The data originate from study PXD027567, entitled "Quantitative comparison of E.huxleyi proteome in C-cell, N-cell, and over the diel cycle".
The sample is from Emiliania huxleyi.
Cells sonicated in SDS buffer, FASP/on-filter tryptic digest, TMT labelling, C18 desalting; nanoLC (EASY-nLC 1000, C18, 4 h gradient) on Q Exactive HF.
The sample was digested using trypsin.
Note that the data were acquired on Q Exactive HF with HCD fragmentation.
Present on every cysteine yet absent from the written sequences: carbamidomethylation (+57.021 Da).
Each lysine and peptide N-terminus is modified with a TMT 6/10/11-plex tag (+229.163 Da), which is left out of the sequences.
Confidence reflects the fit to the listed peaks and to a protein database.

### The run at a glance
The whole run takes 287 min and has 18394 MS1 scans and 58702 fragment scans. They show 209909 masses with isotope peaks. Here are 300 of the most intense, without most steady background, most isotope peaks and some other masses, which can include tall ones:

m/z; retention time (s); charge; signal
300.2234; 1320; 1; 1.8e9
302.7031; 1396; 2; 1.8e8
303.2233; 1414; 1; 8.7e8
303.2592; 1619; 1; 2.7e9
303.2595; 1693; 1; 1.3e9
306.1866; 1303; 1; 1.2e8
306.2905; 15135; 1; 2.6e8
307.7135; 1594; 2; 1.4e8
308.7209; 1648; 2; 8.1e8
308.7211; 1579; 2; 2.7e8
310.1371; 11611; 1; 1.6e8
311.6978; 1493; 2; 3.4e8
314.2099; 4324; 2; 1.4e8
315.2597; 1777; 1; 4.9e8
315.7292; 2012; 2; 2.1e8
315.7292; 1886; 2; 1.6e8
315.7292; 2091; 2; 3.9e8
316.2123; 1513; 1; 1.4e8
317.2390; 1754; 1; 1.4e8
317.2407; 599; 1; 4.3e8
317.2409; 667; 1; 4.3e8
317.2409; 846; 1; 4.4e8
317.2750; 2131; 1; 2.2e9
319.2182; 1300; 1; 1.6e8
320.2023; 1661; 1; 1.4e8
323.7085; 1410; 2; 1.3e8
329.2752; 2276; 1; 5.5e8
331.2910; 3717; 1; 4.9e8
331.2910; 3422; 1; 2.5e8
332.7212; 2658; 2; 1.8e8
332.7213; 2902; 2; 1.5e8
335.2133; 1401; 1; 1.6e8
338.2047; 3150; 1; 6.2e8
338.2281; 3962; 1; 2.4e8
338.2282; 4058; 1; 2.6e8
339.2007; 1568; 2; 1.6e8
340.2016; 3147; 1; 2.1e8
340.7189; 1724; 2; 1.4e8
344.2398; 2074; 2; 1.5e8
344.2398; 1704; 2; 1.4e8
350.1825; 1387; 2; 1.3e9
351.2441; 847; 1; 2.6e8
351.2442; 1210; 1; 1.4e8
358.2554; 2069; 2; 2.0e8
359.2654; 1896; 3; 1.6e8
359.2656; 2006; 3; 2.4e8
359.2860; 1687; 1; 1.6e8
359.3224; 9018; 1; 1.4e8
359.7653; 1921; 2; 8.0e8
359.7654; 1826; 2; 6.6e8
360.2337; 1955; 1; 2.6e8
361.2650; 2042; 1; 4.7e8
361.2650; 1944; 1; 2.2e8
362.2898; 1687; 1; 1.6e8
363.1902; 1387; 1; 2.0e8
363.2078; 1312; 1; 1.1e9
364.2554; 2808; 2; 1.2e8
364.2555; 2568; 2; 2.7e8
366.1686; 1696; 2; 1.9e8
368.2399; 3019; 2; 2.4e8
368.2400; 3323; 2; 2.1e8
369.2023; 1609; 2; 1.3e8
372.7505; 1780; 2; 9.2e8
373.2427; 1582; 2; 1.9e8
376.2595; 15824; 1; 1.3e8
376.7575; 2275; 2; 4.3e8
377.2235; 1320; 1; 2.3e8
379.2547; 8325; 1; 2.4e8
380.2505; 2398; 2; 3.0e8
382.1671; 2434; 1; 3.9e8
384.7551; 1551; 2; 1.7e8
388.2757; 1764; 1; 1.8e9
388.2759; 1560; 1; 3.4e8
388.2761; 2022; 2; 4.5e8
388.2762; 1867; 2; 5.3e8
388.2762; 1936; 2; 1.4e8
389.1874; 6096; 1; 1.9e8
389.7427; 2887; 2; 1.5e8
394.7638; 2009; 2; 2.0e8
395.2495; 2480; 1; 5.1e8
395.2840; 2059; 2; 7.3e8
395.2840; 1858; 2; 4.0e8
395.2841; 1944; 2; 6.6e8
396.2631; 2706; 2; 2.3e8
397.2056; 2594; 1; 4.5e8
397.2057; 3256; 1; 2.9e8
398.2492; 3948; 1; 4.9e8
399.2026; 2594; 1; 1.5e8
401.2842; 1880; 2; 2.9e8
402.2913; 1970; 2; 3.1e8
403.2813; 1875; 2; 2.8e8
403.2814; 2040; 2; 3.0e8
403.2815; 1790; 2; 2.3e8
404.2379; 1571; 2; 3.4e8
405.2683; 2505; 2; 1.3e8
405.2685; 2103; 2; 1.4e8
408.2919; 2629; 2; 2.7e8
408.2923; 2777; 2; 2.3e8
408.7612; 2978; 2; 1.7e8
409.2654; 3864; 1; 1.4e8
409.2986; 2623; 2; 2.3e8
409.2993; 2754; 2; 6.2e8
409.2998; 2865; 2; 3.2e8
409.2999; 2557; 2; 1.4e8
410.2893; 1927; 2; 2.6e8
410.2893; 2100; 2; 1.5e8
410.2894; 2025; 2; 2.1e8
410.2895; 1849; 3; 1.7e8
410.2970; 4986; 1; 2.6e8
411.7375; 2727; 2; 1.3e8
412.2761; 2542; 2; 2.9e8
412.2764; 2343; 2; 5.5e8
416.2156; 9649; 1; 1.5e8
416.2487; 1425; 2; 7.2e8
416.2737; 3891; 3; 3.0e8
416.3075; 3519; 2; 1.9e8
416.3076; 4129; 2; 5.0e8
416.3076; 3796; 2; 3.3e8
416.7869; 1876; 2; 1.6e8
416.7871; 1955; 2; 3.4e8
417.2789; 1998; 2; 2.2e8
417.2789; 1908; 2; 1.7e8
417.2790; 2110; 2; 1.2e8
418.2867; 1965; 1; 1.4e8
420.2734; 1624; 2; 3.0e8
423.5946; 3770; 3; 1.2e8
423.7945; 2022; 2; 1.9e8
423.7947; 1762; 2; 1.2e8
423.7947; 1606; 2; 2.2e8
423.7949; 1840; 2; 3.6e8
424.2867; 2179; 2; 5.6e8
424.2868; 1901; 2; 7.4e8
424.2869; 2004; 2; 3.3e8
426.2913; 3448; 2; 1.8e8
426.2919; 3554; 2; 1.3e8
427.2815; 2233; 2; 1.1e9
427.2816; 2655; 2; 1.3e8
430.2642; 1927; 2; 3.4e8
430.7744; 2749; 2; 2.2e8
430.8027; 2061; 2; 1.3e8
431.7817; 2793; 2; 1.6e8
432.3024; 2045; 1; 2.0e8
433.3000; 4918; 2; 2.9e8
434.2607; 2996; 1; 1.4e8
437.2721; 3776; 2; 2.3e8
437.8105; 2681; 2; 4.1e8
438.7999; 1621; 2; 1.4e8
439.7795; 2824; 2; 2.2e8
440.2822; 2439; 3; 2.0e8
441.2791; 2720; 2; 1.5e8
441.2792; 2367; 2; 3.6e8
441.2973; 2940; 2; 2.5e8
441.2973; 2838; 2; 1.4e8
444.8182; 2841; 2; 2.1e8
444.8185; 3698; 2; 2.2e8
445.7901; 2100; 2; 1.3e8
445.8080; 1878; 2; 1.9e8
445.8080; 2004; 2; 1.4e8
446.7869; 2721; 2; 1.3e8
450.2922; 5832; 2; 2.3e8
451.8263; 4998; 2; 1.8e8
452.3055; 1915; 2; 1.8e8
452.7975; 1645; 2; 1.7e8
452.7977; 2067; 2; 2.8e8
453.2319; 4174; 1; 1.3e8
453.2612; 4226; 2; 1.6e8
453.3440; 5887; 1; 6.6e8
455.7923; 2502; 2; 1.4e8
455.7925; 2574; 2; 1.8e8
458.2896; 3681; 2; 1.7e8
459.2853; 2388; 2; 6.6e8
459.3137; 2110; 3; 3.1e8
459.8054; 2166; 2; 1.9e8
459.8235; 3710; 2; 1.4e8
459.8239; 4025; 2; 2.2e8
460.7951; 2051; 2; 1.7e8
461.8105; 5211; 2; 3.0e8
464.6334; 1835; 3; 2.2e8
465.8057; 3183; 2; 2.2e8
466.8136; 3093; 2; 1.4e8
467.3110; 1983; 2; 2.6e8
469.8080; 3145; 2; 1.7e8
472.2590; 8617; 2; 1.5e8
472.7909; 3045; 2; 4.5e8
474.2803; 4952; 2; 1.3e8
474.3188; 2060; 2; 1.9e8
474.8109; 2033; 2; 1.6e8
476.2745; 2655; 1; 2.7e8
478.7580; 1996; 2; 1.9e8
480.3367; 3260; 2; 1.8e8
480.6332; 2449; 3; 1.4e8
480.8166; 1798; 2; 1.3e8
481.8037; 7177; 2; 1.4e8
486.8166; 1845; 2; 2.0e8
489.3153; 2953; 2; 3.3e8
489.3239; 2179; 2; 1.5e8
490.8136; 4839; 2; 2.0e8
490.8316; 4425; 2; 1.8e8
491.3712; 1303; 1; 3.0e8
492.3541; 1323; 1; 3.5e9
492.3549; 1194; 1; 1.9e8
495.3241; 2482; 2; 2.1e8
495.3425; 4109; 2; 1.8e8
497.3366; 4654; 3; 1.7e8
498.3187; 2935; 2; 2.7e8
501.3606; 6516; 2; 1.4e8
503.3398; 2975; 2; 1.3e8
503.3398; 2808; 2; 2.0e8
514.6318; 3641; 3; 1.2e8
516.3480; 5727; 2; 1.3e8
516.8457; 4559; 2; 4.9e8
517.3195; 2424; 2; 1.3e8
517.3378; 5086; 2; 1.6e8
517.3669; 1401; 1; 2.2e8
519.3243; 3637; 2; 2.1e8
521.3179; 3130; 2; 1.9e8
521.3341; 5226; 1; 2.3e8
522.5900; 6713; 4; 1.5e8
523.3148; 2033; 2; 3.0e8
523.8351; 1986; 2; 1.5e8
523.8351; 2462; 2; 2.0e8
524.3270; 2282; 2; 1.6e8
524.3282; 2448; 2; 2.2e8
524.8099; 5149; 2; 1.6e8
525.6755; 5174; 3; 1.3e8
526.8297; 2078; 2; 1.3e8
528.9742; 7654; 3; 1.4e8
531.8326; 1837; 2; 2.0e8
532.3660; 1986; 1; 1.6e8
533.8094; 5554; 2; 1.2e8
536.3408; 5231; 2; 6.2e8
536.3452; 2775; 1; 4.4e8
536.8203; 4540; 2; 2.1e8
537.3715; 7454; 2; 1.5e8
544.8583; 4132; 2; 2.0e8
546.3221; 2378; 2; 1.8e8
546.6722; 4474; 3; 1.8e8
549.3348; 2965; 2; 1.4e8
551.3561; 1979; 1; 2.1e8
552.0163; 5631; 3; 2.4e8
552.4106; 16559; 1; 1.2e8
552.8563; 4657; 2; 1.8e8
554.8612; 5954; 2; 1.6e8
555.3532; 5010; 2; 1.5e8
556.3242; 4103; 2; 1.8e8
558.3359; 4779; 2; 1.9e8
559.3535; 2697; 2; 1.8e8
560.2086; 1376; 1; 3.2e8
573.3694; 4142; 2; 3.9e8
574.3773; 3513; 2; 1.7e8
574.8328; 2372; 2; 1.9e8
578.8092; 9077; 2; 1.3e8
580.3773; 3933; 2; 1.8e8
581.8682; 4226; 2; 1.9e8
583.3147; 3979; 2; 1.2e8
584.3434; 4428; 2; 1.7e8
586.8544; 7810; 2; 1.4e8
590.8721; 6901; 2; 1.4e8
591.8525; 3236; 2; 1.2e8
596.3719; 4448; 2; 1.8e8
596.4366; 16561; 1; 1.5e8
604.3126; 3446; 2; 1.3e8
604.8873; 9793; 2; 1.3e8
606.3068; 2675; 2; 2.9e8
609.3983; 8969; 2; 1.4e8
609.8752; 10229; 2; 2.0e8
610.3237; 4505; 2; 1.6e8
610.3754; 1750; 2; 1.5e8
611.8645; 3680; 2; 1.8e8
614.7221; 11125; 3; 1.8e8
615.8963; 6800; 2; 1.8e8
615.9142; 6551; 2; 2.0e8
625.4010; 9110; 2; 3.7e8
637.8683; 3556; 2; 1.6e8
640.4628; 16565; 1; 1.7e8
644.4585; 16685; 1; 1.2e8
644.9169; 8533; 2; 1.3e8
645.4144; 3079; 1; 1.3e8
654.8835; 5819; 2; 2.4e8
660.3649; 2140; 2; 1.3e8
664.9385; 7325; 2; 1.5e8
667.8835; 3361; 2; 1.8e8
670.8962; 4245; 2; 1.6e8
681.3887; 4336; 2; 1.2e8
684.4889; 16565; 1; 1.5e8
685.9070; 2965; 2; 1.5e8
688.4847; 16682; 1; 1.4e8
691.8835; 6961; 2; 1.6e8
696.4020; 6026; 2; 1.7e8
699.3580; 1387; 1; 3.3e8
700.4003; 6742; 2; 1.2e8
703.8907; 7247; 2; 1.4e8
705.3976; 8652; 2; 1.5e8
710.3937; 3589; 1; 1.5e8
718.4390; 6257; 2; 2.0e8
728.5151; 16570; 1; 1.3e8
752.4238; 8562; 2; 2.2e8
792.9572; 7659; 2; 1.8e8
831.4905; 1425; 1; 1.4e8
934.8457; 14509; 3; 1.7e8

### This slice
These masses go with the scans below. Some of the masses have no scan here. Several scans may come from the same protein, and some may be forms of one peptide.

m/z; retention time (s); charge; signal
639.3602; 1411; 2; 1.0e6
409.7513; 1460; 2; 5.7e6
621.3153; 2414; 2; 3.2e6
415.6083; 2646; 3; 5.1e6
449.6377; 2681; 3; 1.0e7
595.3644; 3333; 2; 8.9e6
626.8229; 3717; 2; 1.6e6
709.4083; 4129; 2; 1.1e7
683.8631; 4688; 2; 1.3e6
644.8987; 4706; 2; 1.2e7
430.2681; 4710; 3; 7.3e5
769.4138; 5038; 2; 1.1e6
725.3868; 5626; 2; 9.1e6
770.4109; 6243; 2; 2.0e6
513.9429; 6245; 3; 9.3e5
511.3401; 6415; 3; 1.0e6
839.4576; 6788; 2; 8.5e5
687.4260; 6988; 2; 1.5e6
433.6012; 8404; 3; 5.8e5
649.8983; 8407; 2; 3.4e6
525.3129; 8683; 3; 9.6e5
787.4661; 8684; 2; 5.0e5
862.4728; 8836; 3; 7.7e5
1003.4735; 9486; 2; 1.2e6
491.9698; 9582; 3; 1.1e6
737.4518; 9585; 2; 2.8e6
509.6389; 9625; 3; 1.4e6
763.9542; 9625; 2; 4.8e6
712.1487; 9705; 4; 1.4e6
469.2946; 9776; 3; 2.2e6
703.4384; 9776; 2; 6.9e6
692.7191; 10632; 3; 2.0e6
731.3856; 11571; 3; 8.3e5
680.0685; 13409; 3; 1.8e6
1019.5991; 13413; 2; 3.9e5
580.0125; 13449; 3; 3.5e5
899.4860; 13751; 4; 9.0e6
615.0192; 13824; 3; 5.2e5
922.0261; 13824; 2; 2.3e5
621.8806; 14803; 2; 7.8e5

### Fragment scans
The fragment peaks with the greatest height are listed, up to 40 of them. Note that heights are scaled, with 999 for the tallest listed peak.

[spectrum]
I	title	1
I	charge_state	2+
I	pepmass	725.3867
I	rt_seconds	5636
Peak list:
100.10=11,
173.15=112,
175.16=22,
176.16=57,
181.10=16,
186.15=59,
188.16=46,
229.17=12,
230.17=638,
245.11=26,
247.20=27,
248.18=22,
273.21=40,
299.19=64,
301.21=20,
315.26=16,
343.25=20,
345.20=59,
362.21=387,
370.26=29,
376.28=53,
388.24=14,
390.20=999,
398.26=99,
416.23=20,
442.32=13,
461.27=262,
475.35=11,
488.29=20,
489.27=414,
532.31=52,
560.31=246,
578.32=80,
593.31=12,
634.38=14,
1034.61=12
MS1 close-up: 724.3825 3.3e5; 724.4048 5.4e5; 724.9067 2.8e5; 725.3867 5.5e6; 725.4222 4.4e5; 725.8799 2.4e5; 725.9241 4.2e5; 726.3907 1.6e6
Fragment matches: none
Top hit: unidentified

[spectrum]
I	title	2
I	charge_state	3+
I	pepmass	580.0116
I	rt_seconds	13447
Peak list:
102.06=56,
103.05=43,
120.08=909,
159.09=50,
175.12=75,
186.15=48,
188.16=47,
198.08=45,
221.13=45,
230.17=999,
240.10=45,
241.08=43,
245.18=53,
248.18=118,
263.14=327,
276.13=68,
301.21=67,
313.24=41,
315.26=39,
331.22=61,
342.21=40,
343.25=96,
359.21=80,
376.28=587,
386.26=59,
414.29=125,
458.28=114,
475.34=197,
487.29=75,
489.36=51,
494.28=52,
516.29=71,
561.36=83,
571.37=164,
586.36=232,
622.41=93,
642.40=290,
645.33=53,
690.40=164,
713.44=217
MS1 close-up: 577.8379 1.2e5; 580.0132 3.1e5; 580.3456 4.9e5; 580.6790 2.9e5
Fragment matches: none
Top hit: no reliable match

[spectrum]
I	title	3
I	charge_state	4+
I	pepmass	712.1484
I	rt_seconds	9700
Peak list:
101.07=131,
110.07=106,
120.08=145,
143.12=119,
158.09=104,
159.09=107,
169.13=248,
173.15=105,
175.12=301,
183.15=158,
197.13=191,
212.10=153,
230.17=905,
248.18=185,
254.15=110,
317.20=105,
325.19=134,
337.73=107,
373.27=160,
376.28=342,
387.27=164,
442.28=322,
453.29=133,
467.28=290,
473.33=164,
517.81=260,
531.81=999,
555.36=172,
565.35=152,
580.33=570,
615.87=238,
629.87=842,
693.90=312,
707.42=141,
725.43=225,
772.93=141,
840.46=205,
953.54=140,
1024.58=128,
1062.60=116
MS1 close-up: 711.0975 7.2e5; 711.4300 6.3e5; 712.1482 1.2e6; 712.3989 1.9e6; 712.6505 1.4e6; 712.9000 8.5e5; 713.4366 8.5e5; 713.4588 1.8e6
Fragment matches: none
Top hit: not identified

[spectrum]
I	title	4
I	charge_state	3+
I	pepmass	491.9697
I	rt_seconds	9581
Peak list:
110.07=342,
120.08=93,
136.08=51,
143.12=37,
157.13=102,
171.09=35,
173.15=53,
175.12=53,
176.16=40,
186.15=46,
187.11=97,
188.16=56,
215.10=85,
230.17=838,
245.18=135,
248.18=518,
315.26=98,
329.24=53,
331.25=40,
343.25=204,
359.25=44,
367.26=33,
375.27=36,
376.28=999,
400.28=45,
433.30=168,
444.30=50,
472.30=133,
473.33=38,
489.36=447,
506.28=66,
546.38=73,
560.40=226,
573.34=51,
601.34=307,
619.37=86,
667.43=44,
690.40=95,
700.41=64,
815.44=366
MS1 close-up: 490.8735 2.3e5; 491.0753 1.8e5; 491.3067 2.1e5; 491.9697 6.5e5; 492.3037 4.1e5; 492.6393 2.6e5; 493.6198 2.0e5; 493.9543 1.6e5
Fragment matches:
187.11  int(VD-CO)
215.10  int(VD)
230.17  whole tag
245.18  y2++
315.26  a1
343.25  b1
359.25  y1-NH3
376.28  y1
444.30  a2
472.30  b2
489.36  y2
560.40  y3
573.34  a3
601.34  b3
700.41  b4
815.44  b5
Top hit: IEEVDVALK 99%
Source protein: Uncharacterized protein (EMIHUDRAFT_424731, R1EIN1)

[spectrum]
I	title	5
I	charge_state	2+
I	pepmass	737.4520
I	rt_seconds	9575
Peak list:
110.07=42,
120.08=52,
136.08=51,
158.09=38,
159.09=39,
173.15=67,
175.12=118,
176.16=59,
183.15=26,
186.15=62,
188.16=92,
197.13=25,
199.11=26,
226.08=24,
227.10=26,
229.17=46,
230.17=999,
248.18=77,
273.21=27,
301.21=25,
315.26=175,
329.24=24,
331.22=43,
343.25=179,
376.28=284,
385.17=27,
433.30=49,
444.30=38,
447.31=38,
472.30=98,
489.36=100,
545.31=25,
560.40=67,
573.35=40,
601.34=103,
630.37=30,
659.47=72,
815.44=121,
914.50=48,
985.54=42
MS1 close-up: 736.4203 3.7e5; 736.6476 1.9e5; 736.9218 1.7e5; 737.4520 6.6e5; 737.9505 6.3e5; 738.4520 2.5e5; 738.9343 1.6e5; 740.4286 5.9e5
Same neutral mass as scan 4, in a different charge state and at about the same time. Shared peaks include scan 4's b1, b2, b3, b5, y1, y2 and y3.
Fragment matches:
230.17  whole tag
315.26  a1
343.25  b1
376.28  y1
444.30  a2
472.30  b2
489.36  y2
560.40  y3
573.35  a3
601.34  b3
659.47  y4
815.44  b5
914.50  b6
985.54  b7
Top hit: IEEVDVALK 99%
Source protein: Uncharacterized protein (EMIHUDRAFT_424731, R1EIN1)

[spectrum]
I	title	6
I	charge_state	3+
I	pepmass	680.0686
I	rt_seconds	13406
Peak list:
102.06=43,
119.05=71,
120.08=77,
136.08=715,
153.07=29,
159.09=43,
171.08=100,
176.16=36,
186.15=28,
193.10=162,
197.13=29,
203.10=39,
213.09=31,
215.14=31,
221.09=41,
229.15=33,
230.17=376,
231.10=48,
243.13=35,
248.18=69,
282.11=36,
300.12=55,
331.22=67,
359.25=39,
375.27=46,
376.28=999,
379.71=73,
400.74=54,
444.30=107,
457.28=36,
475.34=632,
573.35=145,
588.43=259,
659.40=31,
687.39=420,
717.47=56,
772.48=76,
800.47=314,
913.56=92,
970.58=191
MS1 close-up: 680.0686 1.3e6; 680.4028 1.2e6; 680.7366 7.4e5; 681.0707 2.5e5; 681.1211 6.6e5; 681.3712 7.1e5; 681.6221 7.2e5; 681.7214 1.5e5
Fragment matches:
102.06  immonium E
136.08  immonium Y
193.10  int(GY-CO)
203.10  int(TE-CO)
213.09  int(TE-H2O)
215.14  int(IE-CO)
221.09  int(GY)
230.17  whole tag
231.10  int(TE)
243.13  int(IE)
331.22  b1
359.25  y1-NH3
376.28  y1
444.30  b2
475.34  y2
573.35  b3
588.43  y3
659.40  a4
687.39  b4
717.47  y4
772.48  a5
800.47  b5
913.56  b6
970.58  b7
Top hit: TIENLIGYSTELVK 99%
Source protein: Tryptophan synthase beta chain-like PALP domain-containing protein (EHUX00137_LOCUS22202, A0A7S3SKV2)

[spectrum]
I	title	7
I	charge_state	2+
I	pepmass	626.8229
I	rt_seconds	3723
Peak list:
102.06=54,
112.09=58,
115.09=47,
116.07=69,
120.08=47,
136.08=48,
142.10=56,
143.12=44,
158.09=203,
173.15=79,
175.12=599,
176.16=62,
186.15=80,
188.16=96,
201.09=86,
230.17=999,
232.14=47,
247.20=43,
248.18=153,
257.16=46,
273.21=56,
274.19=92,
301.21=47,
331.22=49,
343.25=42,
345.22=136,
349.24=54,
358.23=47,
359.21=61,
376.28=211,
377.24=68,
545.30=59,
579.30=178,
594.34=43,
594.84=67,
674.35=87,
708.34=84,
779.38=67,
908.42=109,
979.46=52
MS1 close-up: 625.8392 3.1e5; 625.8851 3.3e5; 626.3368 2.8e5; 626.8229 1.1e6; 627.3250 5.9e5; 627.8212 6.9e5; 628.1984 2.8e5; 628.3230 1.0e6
Fragment matches:
102.06  immonium E
112.09  immonium R-NH3
120.08  immonium F
158.09  y1-NH3
175.12  y1
201.09  int(EA)
230.17  whole tag
257.16  y2-NH3
274.19  y2
345.22  y3
349.24  a1
377.24  b1
545.30  y5
579.30  b3
674.35  y6
708.34  b4
779.38  b5
908.42  b6
979.46  b7
Top hit: FSDEAEAVR 99%
Source protein: Succinate-semialdehyde dehydrogenase (EHUX00137_LOCUS6383, A0A7S3RR03)

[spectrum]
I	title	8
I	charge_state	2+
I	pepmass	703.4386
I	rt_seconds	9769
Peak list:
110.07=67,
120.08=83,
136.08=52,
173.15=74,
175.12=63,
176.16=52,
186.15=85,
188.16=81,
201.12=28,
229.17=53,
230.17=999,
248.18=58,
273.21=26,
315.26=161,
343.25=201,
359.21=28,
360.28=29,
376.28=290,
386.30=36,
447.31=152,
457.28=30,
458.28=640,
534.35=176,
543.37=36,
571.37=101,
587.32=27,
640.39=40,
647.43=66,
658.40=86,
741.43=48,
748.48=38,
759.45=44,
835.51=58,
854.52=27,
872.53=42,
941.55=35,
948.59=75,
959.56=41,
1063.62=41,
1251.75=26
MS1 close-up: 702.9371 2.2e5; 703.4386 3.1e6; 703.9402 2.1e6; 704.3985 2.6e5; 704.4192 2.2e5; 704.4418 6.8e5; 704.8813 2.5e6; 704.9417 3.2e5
Fragment matches:
201.12  int(LS)
230.17  whole tag
315.26  a1
343.25  b1
376.28  y1
447.31  y2
458.28  b2
534.35  y3
543.37  a3
571.37  b3
640.39  b4-H2O
647.43  y4
658.40  b4
741.43  b5-H2O
748.48  y5
759.45  b5
835.51  y6
854.52  b6-H2O
872.53  b6
941.55  b7-H2O
948.59  y7
959.56  b7
1063.62  y8
Top hit: LDLSTLSAK 99%
Source protein: Proteasome subunit alpha type (EHUX00137_LOCUS19632, A0A7S3WEH0)

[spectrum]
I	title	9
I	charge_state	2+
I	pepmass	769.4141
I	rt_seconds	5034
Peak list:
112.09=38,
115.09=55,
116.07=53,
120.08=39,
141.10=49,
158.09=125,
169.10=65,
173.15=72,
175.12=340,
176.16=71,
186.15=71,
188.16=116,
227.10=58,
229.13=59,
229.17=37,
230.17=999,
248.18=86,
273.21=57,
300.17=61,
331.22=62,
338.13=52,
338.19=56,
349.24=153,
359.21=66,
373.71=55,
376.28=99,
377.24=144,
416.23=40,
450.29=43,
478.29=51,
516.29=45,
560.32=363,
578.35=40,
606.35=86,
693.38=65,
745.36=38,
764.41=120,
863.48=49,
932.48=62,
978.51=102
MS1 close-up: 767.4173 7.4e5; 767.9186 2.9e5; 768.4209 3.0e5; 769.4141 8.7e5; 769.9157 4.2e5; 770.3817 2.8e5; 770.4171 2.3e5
Fragment matches:
112.09  immonium R-NH3
120.08  immonium F
158.09  y1-NH3
175.12  y1
229.13  y2-NH3
230.17  whole tag
300.17  y3-NH3
349.24  a1
377.24  b1
450.29  a2
478.29  b2
560.32  y6
578.35  a3
606.35  b3
693.38  b4
764.41  b5
863.48  b6
932.48  y10
978.51  b7
Top hit: FTQSAVDTAAAAR 99%
Source protein: Uncharacterized protein (EHUX00137_LOCUS47616, A0A6U9A4N3)

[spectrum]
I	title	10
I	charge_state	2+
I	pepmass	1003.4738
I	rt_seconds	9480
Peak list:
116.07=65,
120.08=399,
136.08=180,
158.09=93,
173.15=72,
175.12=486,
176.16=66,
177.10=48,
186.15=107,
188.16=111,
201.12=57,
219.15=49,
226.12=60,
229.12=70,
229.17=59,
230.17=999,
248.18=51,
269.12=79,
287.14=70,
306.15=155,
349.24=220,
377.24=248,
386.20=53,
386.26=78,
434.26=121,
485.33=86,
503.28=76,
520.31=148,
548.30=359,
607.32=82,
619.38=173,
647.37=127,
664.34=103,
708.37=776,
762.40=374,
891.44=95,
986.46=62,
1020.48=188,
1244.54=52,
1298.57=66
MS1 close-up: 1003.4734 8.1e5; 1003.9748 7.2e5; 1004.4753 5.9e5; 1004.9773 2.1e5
Fragment matches:
120.08  immonium F
136.08  immonium Y
158.09  y1-NH3
175.12  y1
201.12  int(VE-CO)
229.12  int(VE)
230.17  whole tag
287.14  y2-NH3
306.15  int(TGF)
349.24  a1
377.24  b1
386.20  y3-NH3
434.26  b2
520.31  a3
548.30  b3
607.32  y5
619.38  a4
647.37  b4
708.37  y6
762.40  b5
891.44  b6
986.46  y8
1020.48  b7
1244.54  y10
1298.57  b9
Top hit: FGNVDEEYDTGFVER 99%
Source protein: Uncharacterized protein (EMIHUDRAFT_424731, R1EIN1)

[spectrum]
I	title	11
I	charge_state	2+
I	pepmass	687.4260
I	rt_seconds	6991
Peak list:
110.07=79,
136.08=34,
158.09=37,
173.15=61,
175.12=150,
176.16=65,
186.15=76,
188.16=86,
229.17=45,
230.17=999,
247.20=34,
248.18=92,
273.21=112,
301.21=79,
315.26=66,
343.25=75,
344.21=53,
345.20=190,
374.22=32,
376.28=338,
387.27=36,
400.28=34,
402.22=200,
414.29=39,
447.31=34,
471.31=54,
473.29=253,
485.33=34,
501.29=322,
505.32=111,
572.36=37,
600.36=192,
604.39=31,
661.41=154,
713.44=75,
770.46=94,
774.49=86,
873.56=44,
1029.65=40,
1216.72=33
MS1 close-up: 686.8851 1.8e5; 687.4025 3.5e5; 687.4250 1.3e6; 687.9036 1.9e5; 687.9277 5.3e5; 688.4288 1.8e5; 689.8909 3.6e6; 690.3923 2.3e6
Fragment matches:
230.17  whole tag
345.20  b1
374.22  a2
376.28  y1
402.22  b2
473.29  a3
501.29  b3
505.32  y2
572.36  a4
600.36  b4
604.39  y3
661.41  y4
713.44  b5
770.46  b6
774.49  y5
873.56  y6
1029.65  y8
Top hit: DGVVLGVEK 99%
Source protein: Proteasome subunit alpha type (EHUX00137_LOCUS19632, A0A7S3WEH0)

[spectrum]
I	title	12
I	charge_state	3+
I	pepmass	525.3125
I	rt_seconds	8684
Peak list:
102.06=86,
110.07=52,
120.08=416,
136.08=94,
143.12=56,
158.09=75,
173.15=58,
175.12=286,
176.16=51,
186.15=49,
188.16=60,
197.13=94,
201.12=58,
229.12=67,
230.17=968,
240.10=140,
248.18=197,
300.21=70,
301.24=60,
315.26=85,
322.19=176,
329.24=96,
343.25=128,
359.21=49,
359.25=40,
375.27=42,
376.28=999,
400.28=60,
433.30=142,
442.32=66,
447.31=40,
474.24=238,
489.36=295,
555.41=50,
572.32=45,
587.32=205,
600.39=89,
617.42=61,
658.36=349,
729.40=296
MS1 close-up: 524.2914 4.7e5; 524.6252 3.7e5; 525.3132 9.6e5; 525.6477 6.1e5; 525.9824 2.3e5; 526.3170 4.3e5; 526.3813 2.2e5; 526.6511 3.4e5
Fragment matches:
102.06  immonium E
201.12  int(DL-CO)
229.12  int(DL)
230.17  whole tag
359.21  b1
359.25  y1-NH3
376.28  y1
474.24  b2
489.36  y2
587.32  b3
600.39  y3-NH3
617.42  y3
658.36  b4
729.40  b5
Top hit: EDLAAVEQIK 99%
Source protein: Uncharacterized protein (EHUX00137_LOCUS34138, A0A7S3T8R0)

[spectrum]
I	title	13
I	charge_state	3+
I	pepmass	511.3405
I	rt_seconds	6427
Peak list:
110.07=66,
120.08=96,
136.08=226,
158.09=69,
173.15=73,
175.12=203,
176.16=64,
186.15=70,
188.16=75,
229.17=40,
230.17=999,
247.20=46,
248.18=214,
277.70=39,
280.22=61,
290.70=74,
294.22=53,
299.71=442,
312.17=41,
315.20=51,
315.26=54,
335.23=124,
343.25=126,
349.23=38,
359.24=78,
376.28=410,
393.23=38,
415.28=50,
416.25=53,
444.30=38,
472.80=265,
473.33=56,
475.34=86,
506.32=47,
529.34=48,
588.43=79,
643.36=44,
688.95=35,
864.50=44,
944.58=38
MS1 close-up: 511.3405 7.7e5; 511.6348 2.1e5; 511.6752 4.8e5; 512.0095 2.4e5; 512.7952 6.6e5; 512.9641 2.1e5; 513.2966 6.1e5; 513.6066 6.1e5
Fragment matches:
230.17  whole tag
294.22  b1++
376.28  y1
415.28  b3++
472.80  b4++
475.34  y2
529.34  b5++
588.43  y3
944.58  b4
Top hit: KLEDIVK 99%
Source protein: Uncharacterized protein (EMIHUDRAFT_217464, R1BF04)

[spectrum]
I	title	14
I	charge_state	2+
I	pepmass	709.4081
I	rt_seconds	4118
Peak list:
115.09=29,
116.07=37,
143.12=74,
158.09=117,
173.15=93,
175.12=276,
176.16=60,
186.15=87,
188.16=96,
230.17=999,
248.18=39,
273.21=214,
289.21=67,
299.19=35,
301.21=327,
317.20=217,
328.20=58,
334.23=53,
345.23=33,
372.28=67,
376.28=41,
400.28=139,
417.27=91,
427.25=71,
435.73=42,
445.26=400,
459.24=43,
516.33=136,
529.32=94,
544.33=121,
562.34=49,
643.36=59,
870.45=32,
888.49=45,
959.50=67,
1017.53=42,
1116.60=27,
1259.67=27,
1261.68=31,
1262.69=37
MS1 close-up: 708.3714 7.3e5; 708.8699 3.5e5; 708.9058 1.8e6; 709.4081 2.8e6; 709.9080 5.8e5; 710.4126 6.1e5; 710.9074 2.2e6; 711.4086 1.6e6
Fragment matches:
158.09  y1-NH3
175.12  y1
230.17  whole tag
273.21  a1
301.21  b1
328.20  y3-NH3
345.23  y3
372.28  a2
400.28  b2
529.32  b3
643.36  b4
870.45  b7-H2O
888.49  y9
959.50  b8
1017.53  y10
1116.60  y11
Top hit: AVENSGTAIGIR with an M+1 precursor 99%
Source protein: Proteasome subunit alpha type (EHUX00137_LOCUS19632, A0A7S3WEH0)

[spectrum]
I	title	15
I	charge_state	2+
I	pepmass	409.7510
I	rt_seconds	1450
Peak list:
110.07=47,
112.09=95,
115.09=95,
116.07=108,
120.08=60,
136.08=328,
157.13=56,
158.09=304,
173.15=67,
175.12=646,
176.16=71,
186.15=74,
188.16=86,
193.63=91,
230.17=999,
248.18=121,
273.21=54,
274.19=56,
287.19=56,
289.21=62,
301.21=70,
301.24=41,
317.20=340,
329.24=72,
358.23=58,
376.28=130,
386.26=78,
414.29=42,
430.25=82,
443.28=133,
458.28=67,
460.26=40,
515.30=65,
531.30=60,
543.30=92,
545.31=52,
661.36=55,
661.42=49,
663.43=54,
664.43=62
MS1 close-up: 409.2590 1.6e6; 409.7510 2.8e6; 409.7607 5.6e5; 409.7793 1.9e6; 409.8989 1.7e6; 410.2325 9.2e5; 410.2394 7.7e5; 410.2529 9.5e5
Fragment matches: none
Top hit: no peptide assigned

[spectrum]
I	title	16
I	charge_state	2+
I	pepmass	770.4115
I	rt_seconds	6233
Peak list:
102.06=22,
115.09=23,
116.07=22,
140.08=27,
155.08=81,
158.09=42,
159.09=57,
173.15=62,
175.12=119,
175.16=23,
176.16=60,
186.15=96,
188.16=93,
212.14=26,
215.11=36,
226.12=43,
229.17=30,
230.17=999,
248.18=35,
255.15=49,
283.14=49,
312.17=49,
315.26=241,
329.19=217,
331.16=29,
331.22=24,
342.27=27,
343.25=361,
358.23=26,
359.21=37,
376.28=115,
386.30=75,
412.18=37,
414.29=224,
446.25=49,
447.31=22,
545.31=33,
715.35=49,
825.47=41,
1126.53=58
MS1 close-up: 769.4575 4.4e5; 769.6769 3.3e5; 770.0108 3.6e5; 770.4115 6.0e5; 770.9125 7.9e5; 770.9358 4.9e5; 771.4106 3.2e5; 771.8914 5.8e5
Fragment matches:
102.06  immonium E
155.08  int(PG)
158.09  y1-NH3
159.09  immonium W
175.12  y1
226.12  int(APG)
230.17  whole tag
255.15  y2-NH3
283.14  int(PGQ)
312.17  y3-NH3
315.26  a1
329.19  y3
343.25  b1
386.30  a2
412.18  int(PGQE)
414.29  b2
715.35  y6
825.47  b6
1126.53  y10
Top hit: LAPGQEWAEGPR 90%
Source protein: Tryptophan synthase beta chain-like PALP domain-containing protein (EHUX00137_LOCUS22202, A0A7S3SKV2)

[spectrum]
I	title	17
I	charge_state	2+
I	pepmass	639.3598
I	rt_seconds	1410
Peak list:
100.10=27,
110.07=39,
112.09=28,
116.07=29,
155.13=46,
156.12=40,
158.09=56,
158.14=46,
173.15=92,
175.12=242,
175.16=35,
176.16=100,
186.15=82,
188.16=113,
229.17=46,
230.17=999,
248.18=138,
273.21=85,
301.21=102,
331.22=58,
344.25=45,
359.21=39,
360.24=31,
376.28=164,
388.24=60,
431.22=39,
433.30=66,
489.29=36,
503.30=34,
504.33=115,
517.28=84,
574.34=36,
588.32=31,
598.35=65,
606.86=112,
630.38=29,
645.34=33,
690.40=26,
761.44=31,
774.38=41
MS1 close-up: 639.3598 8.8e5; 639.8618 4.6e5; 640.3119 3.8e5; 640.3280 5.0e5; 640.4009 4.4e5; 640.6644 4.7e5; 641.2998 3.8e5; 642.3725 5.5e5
Fragment matches:
230.17  whole tag
273.21  a1
301.21  b1
360.24  a2
376.28  y1
388.24  b2
433.30  y2
489.29  a3
504.33  y3
517.28  b3
588.32  b4
645.34  b5
690.40  y5
761.44  y6
774.38  b6
Top hit: ASEAGEAGK 99%
Source protein: Uncharacterized protein (EMIHUDRAFT_424731, R1EIN1)

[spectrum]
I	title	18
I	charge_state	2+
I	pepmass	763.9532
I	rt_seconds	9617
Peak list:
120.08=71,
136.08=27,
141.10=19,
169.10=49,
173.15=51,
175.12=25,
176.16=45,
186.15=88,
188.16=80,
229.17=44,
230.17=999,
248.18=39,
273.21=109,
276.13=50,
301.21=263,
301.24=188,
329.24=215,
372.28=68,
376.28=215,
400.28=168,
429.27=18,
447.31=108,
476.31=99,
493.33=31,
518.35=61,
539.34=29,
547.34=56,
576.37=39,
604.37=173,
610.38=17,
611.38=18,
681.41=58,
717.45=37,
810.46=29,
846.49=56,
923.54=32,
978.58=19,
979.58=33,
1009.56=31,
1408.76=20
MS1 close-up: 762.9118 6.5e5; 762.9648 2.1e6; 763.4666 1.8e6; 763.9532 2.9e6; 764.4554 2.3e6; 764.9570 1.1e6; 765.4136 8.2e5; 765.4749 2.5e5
Fragment matches:
120.08  immonium F
136.08  immonium Y
230.17  whole tag
301.24  a1
329.24  b1
376.28  y1
447.31  y2
476.31  b2
518.35  y3
576.37  a3
604.37  b3
681.41  y4
717.45  b4
810.46  y5
846.49  b5
923.54  y6
1009.56  b6
Top hit: VFQIEYAAK 99%
Source protein: Proteasome subunit alpha type (EHUX00137_LOCUS19632, A0A7S3WEH0)

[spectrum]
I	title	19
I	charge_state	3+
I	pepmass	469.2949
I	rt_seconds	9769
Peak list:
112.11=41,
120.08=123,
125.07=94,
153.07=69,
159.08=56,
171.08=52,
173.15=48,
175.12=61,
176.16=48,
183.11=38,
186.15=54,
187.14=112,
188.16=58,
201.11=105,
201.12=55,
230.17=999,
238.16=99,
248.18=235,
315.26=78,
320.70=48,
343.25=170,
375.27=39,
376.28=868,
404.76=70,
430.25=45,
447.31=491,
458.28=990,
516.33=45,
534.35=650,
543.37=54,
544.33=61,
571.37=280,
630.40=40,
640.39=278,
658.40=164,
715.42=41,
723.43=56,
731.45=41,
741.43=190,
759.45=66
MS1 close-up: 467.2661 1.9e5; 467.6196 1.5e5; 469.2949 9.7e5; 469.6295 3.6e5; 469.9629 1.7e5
Same neutral mass as scan 8, in a different charge state and at about the same time. The peaks in common include that scan's b1, b2, b3, b4, b5, y1, y2 and y3.
Fragment matches:
159.08  int(SA)
183.11  int(LS-H2O)
201.12  int(LS)
230.17  whole tag
315.26  a1
343.25  b1
376.28  y1
447.31  y2
458.28  b2
516.33  y3-H2O
534.35  y3
543.37  a3
571.37  b3
630.40  y4-NH3
640.39  b4-H2O
658.40  b4
731.45  y5-NH3
741.43  b5-H2O
759.45  b5
Top hit: LDLSTLSAK 99%
Source protein: Proteasome subunit alpha type (EHUX00137_LOCUS19632, A0A7S3WEH0)

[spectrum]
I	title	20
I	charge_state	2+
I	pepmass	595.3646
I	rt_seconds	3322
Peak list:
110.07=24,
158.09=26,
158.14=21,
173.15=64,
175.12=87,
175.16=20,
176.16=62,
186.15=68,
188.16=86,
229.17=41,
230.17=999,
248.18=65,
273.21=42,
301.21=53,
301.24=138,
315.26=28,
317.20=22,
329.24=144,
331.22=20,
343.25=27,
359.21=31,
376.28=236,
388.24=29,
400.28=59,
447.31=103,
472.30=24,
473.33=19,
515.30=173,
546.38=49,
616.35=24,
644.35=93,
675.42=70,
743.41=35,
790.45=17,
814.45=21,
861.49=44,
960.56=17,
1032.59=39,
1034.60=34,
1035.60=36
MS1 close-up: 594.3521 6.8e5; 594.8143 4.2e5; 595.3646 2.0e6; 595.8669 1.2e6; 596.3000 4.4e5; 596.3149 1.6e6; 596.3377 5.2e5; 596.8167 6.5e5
Fragment matches:
230.17  whole tag
301.24  a1
329.24  b1
376.28  y1
400.28  b2
447.31  y2
515.30  b3
546.38  y3
616.35  a4
644.35  b4
675.42  y4
743.41  b5
790.45  y5
814.45  b6
861.49  y6
Top hit: VADEVAK 99%
Source protein: Uncharacterized protein (EMIHUDRAFT_424731, R1EIN1)

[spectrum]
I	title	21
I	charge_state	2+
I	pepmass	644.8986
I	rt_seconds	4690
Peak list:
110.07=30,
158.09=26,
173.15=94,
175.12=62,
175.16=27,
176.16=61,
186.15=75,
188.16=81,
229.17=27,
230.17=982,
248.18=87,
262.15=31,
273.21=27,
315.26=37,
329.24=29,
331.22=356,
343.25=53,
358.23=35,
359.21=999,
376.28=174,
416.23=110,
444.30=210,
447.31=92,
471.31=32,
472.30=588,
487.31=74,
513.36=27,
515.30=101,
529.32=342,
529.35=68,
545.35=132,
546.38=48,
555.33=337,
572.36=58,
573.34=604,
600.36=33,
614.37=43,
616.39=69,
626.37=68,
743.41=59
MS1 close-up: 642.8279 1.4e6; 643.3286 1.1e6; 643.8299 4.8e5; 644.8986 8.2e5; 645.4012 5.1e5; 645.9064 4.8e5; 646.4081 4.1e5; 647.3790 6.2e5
Fragment matches:
230.17  whole tag
331.22  a1
359.21  b1
376.28  y1
416.23  b2
447.31  y2
487.31  a3
515.30  b3
529.35  y3-NH3
546.38  y3
614.37  b4
743.41  b5
Top hit: EGVVEVAK 99%
Source protein: Proteasome subunit alpha type (EHUX00137_LOCUS19632, A0A7S3WEH0)

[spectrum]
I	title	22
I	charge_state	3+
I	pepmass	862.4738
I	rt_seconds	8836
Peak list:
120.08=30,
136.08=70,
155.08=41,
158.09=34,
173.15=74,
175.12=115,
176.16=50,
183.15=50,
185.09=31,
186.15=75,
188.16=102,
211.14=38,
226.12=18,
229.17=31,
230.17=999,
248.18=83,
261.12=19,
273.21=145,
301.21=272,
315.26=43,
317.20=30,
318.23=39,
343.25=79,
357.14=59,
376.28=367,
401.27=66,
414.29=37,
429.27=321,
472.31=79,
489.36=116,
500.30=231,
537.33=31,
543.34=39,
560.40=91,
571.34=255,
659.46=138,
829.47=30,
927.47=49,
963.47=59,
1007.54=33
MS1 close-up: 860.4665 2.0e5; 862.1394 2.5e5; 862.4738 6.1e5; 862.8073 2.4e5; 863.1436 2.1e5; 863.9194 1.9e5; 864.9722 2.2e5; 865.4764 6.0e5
Fragment matches:
155.08  int(PG)
226.12  int(APG)
230.17  whole tag
273.21  a1
301.21  b1
357.14  int(PGSD)
376.28  y1
401.27  a2
429.27  b2
472.31  a3
489.36  y2
500.30  b3
543.34  a4
560.40  y3
571.34  b4
659.46  y4
829.47  y13++
927.47  b8
963.47  b17++
1007.54  y17++
Top hit: AQAAPGSDEAGRIEEVDVALK with an M+1 precursor 90%
Source protein: Uncharacterized protein (EMIHUDRAFT_424731, R1EIN1)

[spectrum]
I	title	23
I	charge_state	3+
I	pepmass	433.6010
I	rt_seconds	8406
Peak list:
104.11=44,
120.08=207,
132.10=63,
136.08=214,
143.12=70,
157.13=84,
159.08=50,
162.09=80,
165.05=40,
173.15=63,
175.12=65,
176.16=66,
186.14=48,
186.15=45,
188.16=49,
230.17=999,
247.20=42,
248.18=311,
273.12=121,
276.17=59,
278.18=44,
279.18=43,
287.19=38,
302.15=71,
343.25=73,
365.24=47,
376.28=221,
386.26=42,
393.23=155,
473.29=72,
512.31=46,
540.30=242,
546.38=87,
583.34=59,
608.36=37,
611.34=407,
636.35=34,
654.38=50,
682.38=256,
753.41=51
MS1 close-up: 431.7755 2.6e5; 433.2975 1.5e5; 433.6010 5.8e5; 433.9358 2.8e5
Fragment matches:
120.08  immonium F
136.08  immonium Y
230.17  whole tag
365.24  a1
376.28  y1
393.23  b1
512.31  a2
540.30  b2
546.38  y3
583.34  a3
611.34  b3
654.38  a4
682.38  b4
753.41  b5
Top hit: YFAAAIGK 99%
Source protein: Proteasome subunit alpha type (EHUX00137_LOCUS19632, A0A7S3WEH0)

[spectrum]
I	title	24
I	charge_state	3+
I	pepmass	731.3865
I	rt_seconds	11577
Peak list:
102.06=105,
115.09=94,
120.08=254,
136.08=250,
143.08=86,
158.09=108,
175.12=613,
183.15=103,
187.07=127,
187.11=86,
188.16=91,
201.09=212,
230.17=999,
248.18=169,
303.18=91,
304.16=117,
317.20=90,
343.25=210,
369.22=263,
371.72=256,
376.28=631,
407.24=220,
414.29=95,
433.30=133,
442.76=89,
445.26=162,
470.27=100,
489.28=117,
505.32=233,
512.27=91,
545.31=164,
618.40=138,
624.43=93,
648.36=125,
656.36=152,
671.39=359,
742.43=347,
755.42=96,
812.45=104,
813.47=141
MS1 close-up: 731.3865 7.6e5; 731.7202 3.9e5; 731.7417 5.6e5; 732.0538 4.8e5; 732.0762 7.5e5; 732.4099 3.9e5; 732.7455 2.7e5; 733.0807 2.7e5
Fragment matches:
102.06  immonium E
136.08  immonium Y
158.09  y1-NH3
175.12  y1
230.17  whole tag
303.18  y2
671.39  b5
742.43  b6
813.47  b7
Top hit: AELAGAAAEAAEYETLVQR 90%
Source protein: Uncharacterized protein (EMIHUDRAFT_217464, R1BF04)
Probably mixed in: TNPNVGLDVEALSLATPPR (3+, m/z 731.74): y3 369.22, b2 445.26, y4 470.27, b4 656.36, b5 755.42, b6 812.45

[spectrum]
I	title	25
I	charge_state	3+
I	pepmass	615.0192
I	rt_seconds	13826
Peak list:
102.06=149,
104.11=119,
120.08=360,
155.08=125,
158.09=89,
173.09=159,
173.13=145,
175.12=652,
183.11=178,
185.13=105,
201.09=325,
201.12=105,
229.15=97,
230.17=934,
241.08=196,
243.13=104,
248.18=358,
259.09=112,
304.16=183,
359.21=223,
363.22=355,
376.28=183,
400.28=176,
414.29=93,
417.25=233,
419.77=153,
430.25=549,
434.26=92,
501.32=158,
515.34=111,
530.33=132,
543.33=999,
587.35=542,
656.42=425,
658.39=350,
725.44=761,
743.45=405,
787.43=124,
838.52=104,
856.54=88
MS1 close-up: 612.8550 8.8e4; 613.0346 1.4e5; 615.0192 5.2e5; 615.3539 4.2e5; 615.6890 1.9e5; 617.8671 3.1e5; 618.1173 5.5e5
Fragment matches:
102.06  immonium E
158.09  y1-NH3
173.09  int(AE-CO)
173.13  int(LS-CO)
175.12  y1
183.11  int(LS-H2O)
185.13  int(AL)
201.09  int(AE)
201.12  int(LS)
230.17  whole tag
241.08  int(EE-H2O)
243.13  int(LE)
259.09  int(EE)
304.16  y2
359.21  b1
417.25  y3
430.25  b2
515.34  a3
530.33  y4
543.33  b3
587.35  y5
656.42  b4
658.39  y6
725.44  b5-H2O
743.45  b5
787.43  y7
838.52  b6-H2O
856.54  b6
Top hit: EALLSLAEEAGLLER 99%
Source protein: EF-hand domain-containing protein (EMIHUDRAFT_121139, R1BDI8)

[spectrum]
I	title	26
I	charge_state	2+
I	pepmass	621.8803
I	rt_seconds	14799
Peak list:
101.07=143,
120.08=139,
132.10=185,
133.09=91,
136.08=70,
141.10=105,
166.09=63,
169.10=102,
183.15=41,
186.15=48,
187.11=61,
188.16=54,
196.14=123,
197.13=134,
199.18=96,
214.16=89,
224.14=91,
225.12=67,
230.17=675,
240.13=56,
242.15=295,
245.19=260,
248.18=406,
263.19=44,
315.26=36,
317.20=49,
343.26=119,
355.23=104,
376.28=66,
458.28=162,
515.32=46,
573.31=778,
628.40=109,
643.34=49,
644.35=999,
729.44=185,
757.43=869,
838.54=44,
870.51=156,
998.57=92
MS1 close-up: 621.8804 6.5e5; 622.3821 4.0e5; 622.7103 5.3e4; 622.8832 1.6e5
Fragment matches:
101.07  immonium Q
132.10  y1
214.16  int(LQ-CO)
230.17  whole tag
242.15  int(LQ)
245.19  y2
315.26  a1
343.26  b1
355.23  y3-H2O
458.28  b2
573.31  b3
644.35  b4
729.44  a5
757.43  b5
870.51  b6
998.57  b7
Top hit: LDDALLQLL 99%
Source protein: Uncharacterized protein (EMIHUDRAFT_424731, R1EIN1)

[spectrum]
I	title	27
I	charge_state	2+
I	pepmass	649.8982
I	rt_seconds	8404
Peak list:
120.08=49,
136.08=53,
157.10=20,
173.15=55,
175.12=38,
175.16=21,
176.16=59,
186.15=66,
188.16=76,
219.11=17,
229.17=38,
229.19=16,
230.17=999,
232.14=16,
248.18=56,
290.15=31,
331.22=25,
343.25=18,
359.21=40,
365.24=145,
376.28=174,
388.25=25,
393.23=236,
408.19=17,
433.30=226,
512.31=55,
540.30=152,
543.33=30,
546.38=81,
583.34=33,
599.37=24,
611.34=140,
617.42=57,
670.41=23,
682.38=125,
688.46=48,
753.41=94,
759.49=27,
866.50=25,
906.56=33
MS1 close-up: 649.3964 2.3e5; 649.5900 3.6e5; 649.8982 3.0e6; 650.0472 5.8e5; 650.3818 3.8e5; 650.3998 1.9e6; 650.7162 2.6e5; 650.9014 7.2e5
The same neutral mass as scan 23, in a different charge state and at about the same time. Recurring here: that scan's b1, b2, b3, b4, b5, y1 and y3.
Fragment matches:
120.08  immonium F
136.08  immonium Y
219.11  int(FA)
230.17  whole tag
290.15  int(FAA)
365.24  a1
376.28  y1
393.23  b1
433.30  y2
512.31  a2
540.30  b2
546.38  y3
583.34  a3
611.34  b3
617.42  y4
682.38  b4
688.46  y5
753.41  b5
759.49  y6
866.50  b6
906.56  y7
Top hit: YFAAAIGK 99%
Source protein: Proteasome subunit alpha type (EHUX00137_LOCUS19632, A0A7S3WEH0)

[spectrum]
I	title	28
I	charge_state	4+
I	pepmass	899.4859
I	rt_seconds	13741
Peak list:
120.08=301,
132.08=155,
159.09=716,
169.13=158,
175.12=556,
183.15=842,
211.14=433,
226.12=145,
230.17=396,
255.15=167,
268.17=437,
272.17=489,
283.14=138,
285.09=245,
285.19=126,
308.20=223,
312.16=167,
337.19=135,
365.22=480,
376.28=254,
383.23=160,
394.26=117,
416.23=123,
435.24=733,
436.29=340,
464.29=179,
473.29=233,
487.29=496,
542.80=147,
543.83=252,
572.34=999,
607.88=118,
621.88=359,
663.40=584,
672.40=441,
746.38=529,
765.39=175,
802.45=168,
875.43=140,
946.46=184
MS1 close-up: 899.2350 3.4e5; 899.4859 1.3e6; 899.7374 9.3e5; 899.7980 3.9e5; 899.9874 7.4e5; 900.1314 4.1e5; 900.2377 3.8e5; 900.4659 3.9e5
Fragment matches: none
Top hit: not identified

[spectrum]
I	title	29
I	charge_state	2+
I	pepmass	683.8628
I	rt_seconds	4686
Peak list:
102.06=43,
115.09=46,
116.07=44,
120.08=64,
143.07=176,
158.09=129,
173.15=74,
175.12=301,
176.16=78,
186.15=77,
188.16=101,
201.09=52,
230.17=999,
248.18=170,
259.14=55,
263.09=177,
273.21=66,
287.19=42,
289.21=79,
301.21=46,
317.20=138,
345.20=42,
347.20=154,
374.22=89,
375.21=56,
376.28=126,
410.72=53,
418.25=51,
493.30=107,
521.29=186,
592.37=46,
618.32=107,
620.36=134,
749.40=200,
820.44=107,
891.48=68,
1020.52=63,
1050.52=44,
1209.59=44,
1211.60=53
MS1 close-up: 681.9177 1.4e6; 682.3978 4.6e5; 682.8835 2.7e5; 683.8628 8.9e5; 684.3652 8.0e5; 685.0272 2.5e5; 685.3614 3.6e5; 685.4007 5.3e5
Fragment matches:
102.06  immonium E
120.08  immonium F
158.09  y1-NH3
175.12  y1
201.09  int(EA)
230.17  whole tag
259.14  y2-NH3
289.21  a1
317.20  b1
347.20  y3
374.22  b2
493.30  a3
521.29  b3
592.37  a4
618.32  y6
620.36  b4
749.40  b5
820.44  b6
891.48  b7
1020.52  b8
1050.52  y10
Top hit: SGFVEAAEATR 99%
Source protein: EF-hand domain-containing protein (EMIHUDRAFT_121139, R1BDI8)

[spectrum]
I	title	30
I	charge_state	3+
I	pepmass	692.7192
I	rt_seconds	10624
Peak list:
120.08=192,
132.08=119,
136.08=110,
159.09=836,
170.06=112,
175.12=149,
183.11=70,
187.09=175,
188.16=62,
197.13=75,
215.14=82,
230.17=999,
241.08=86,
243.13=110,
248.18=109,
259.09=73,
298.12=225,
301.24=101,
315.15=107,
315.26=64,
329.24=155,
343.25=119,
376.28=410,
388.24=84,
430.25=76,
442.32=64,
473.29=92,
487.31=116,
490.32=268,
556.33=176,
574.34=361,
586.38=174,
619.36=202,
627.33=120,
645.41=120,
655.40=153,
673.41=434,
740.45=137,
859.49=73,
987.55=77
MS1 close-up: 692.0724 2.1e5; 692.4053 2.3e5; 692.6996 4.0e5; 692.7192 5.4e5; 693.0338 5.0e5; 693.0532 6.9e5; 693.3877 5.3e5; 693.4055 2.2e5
Fragment matches:
159.09  immonium W
215.14  int(LE-CO)
230.17  whole tag
241.08  int(EE-H2O)
243.13  int(LE)
259.09  int(EE)
315.15  int(WQ)
376.28  y1
388.24  b2
473.29  y2-NH3
487.31  b3
490.32  y2
556.33  b4-H2O
574.34  b4
619.36  y3
645.41  a5
655.40  b5-H2O
673.41  b5
859.49  b6
987.55  b7
Top hit: GTVSVWQLEEVENK 99%
Source protein: Uncharacterized protein (EMIHUDRAFT_424731, R1EIN1)

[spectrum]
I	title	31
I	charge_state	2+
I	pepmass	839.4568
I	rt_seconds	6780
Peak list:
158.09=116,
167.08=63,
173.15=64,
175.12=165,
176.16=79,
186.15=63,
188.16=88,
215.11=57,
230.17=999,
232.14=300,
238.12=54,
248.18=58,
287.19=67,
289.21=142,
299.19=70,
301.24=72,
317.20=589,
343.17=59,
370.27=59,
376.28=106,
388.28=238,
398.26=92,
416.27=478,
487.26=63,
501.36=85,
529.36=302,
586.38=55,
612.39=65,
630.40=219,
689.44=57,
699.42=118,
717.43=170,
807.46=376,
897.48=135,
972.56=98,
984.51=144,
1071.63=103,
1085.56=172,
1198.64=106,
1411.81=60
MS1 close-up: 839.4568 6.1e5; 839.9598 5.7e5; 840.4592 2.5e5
Fragment matches:
158.09  y1-NH3
175.12  y1
215.11  y2-NH3
230.17  whole tag
232.14  y2
289.21  a1
317.20  b1
343.17  y3-H2O
388.28  a2
398.26  b2-H2O
416.27  b2
501.36  a3
529.36  b3
612.39  b4-H2O
630.40  b4
689.44  a5
699.42  b5-H2O
717.43  b5
807.46  precursor-CH4SO++
897.48  y9-CH4SO
972.56  b8
984.51  y10-CH4SO
1071.63  b9
1085.56  y11-CH4SO
1198.64  y12-CH4SO
Top hit: SVLTSPSAVVM[+15.9949]EGR 99%
Source protein: Uncharacterized protein (EMIHUDRAFT_424731, R1EIN1)

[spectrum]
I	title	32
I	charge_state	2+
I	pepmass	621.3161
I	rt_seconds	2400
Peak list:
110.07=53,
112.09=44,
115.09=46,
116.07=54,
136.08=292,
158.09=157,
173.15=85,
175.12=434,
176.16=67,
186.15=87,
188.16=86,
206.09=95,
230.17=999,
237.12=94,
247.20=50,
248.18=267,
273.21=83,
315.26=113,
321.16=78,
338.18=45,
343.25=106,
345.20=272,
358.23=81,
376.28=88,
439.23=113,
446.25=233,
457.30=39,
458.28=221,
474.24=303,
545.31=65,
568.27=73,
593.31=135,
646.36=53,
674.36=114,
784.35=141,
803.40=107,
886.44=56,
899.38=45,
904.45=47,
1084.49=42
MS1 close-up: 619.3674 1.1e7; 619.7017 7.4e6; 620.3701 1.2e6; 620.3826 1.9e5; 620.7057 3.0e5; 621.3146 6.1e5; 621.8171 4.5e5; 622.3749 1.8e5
Fragment matches:
112.09  immonium R-NH3
136.08  immonium Y
158.09  y1-NH3
175.12  y1
230.17  whole tag
315.26  a1
321.16  y2-NH3
338.18  y2
343.25  b1
439.23  y3
458.28  b2
545.31  b3
568.27  y4
646.36  a4
674.36  b4
784.35  y6
803.40  b5
886.44  b6-H2O
899.38  y7
904.45  b6
Top hit: IDSEETYR 99%
Source protein: Uncharacterized protein (EMIHUDRAFT_424731, R1EIN1)

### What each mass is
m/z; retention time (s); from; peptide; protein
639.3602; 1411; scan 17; ASEAGEAGK; Uncharacterized protein (R1EIN1)
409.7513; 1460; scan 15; not assigned; -
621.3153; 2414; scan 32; IDSEETYR; Uncharacterized protein (R1EIN1)
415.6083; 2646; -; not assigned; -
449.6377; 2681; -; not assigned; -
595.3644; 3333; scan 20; VADEVAK; Uncharacterized protein (R1EIN1)
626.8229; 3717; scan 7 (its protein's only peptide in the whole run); FSDEAEAVR; Succinate-semialdehyde dehydrogenase (A0A7S3RR03) (rests on one peptide)
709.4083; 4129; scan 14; AVENSGTAIGIR with an M+1 precursor; Proteasome subunit alpha type (A0A7S3WEH0)
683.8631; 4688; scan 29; SGFVEAAEATR; EF-hand domain-containing protein (R1BDI8)
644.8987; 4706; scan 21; EGVVEVAK; Proteasome subunit alpha type (A0A7S3WEH0)
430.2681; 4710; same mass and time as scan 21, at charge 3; EGVVEVAK; Proteasome subunit alpha type (A0A7S3WEH0)
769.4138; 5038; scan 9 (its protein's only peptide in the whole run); FTQSAVDTAAAAR; Uncharacterized protein (A0A6U9A4N3) (rests on one peptide)
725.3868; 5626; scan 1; not assigned; -
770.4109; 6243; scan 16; LAPGQEWAEGPR; Tryptophan synthase beta chain-like PALP domain-containing protein (A0A7S3SKV2)
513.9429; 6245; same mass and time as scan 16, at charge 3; LAPGQEWAEGPR; Tryptophan synthase beta chain-like PALP domain-containing protein (A0A7S3SKV2)
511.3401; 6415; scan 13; KLEDIVK; Uncharacterized protein (R1BF04)
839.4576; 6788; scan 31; SVLTSPSAVVM[+15.9949]EGR; Uncharacterized protein (R1EIN1)
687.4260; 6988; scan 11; DGVVLGVEK; Proteasome subunit alpha type (A0A7S3WEH0)
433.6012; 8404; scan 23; YFAAAIGK; Proteasome subunit alpha type (A0A7S3WEH0)
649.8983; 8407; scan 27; YFAAAIGK; Proteasome subunit alpha type (A0A7S3WEH0)
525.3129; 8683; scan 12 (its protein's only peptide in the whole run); EDLAAVEQIK; Uncharacterized protein (A0A7S3T8R0) (rests on one peptide)
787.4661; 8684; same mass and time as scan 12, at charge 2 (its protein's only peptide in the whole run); EDLAAVEQIK; Uncharacterized protein (A0A7S3T8R0) (rests on one peptide)
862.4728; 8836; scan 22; AQAAPGSDEAGRIEEVDVALK with an M+1 precursor; Uncharacterized protein (R1EIN1)
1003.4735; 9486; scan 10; FGNVDEEYDTGFVER; Uncharacterized protein (R1EIN1)
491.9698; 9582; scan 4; IEEVDVALK; Uncharacterized protein (R1EIN1)
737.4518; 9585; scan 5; IEEVDVALK; Uncharacterized protein (R1EIN1)
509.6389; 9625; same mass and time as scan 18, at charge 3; VFQIEYAAK; Proteasome subunit alpha type (A0A7S3WEH0)
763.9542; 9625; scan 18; VFQIEYAAK; Proteasome subunit alpha type (A0A7S3WEH0)
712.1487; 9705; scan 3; not assigned; -
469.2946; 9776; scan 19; LDLSTLSAK; Proteasome subunit alpha type (A0A7S3WEH0)
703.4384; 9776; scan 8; LDLSTLSAK; Proteasome subunit alpha type (A0A7S3WEH0)
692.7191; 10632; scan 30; GTVSVWQLEEVENK; Uncharacterized protein (R1EIN1)
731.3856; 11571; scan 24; AELAGAAAEAAEYETLVQR; Uncharacterized protein (R1BF04)
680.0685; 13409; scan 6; TIENLIGYSTELVK; Tryptophan synthase beta chain-like PALP domain-containing protein (A0A7S3SKV2)
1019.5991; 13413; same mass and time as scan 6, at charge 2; TIENLIGYSTELVK; Tryptophan synthase beta chain-like PALP domain-containing protein (A0A7S3SKV2)
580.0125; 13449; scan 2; not assigned; -
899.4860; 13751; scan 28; not assigned; -
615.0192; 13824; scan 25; EALLSLAEEAGLLER; EF-hand domain-containing protein (R1BDI8)
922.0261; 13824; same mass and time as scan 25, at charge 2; EALLSLAEEAGLLER; EF-hand domain-containing protein (R1BDI8)
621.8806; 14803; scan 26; LDDALLQLL; Uncharacterized protein (R1EIN1)

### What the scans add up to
- Scans 4, 5, 10, 17, 20, 22, 26, 30, 31 and 32: 9 peptides of Uncharacterized protein (EMIHUDRAFT_424731, R1EIN1). These scans cover residues 61-68, 81-87, 105-125, 141-154, 164-172, 179-187, 284-298 and 332-345 of its 385 residues.
- Scans 6 and 16: 2 peptides of Tryptophan synthase beta chain-like PALP domain-containing protein (EHUX00137_LOCUS22202, A0A7S3SKV2). These scans cover residues 165-178 and 279-290 of its 398 residues.
- Scans 8, 11, 14, 18, 19, 21, 23 and 27: 6 peptides of Proteasome subunit alpha type (EHUX00137_LOCUS19632, A0A7S3WEH0). These scans cover residues 49-69, 72-80, 188-195 and 207-223 of its 277 residues.
- Scans 13 and 24: 2 peptides of Uncharacterized protein (EMIHUDRAFT_217464, R1BF04). These scans cover residues 43-49 and 73-91 of its 183 residues.
- Scans 25 and 29: 2 peptides of EF-hand domain-containing protein (EMIHUDRAFT_121139, R1BDI8). These scans cover residues 136-150 and 323-333 of its 358 residues.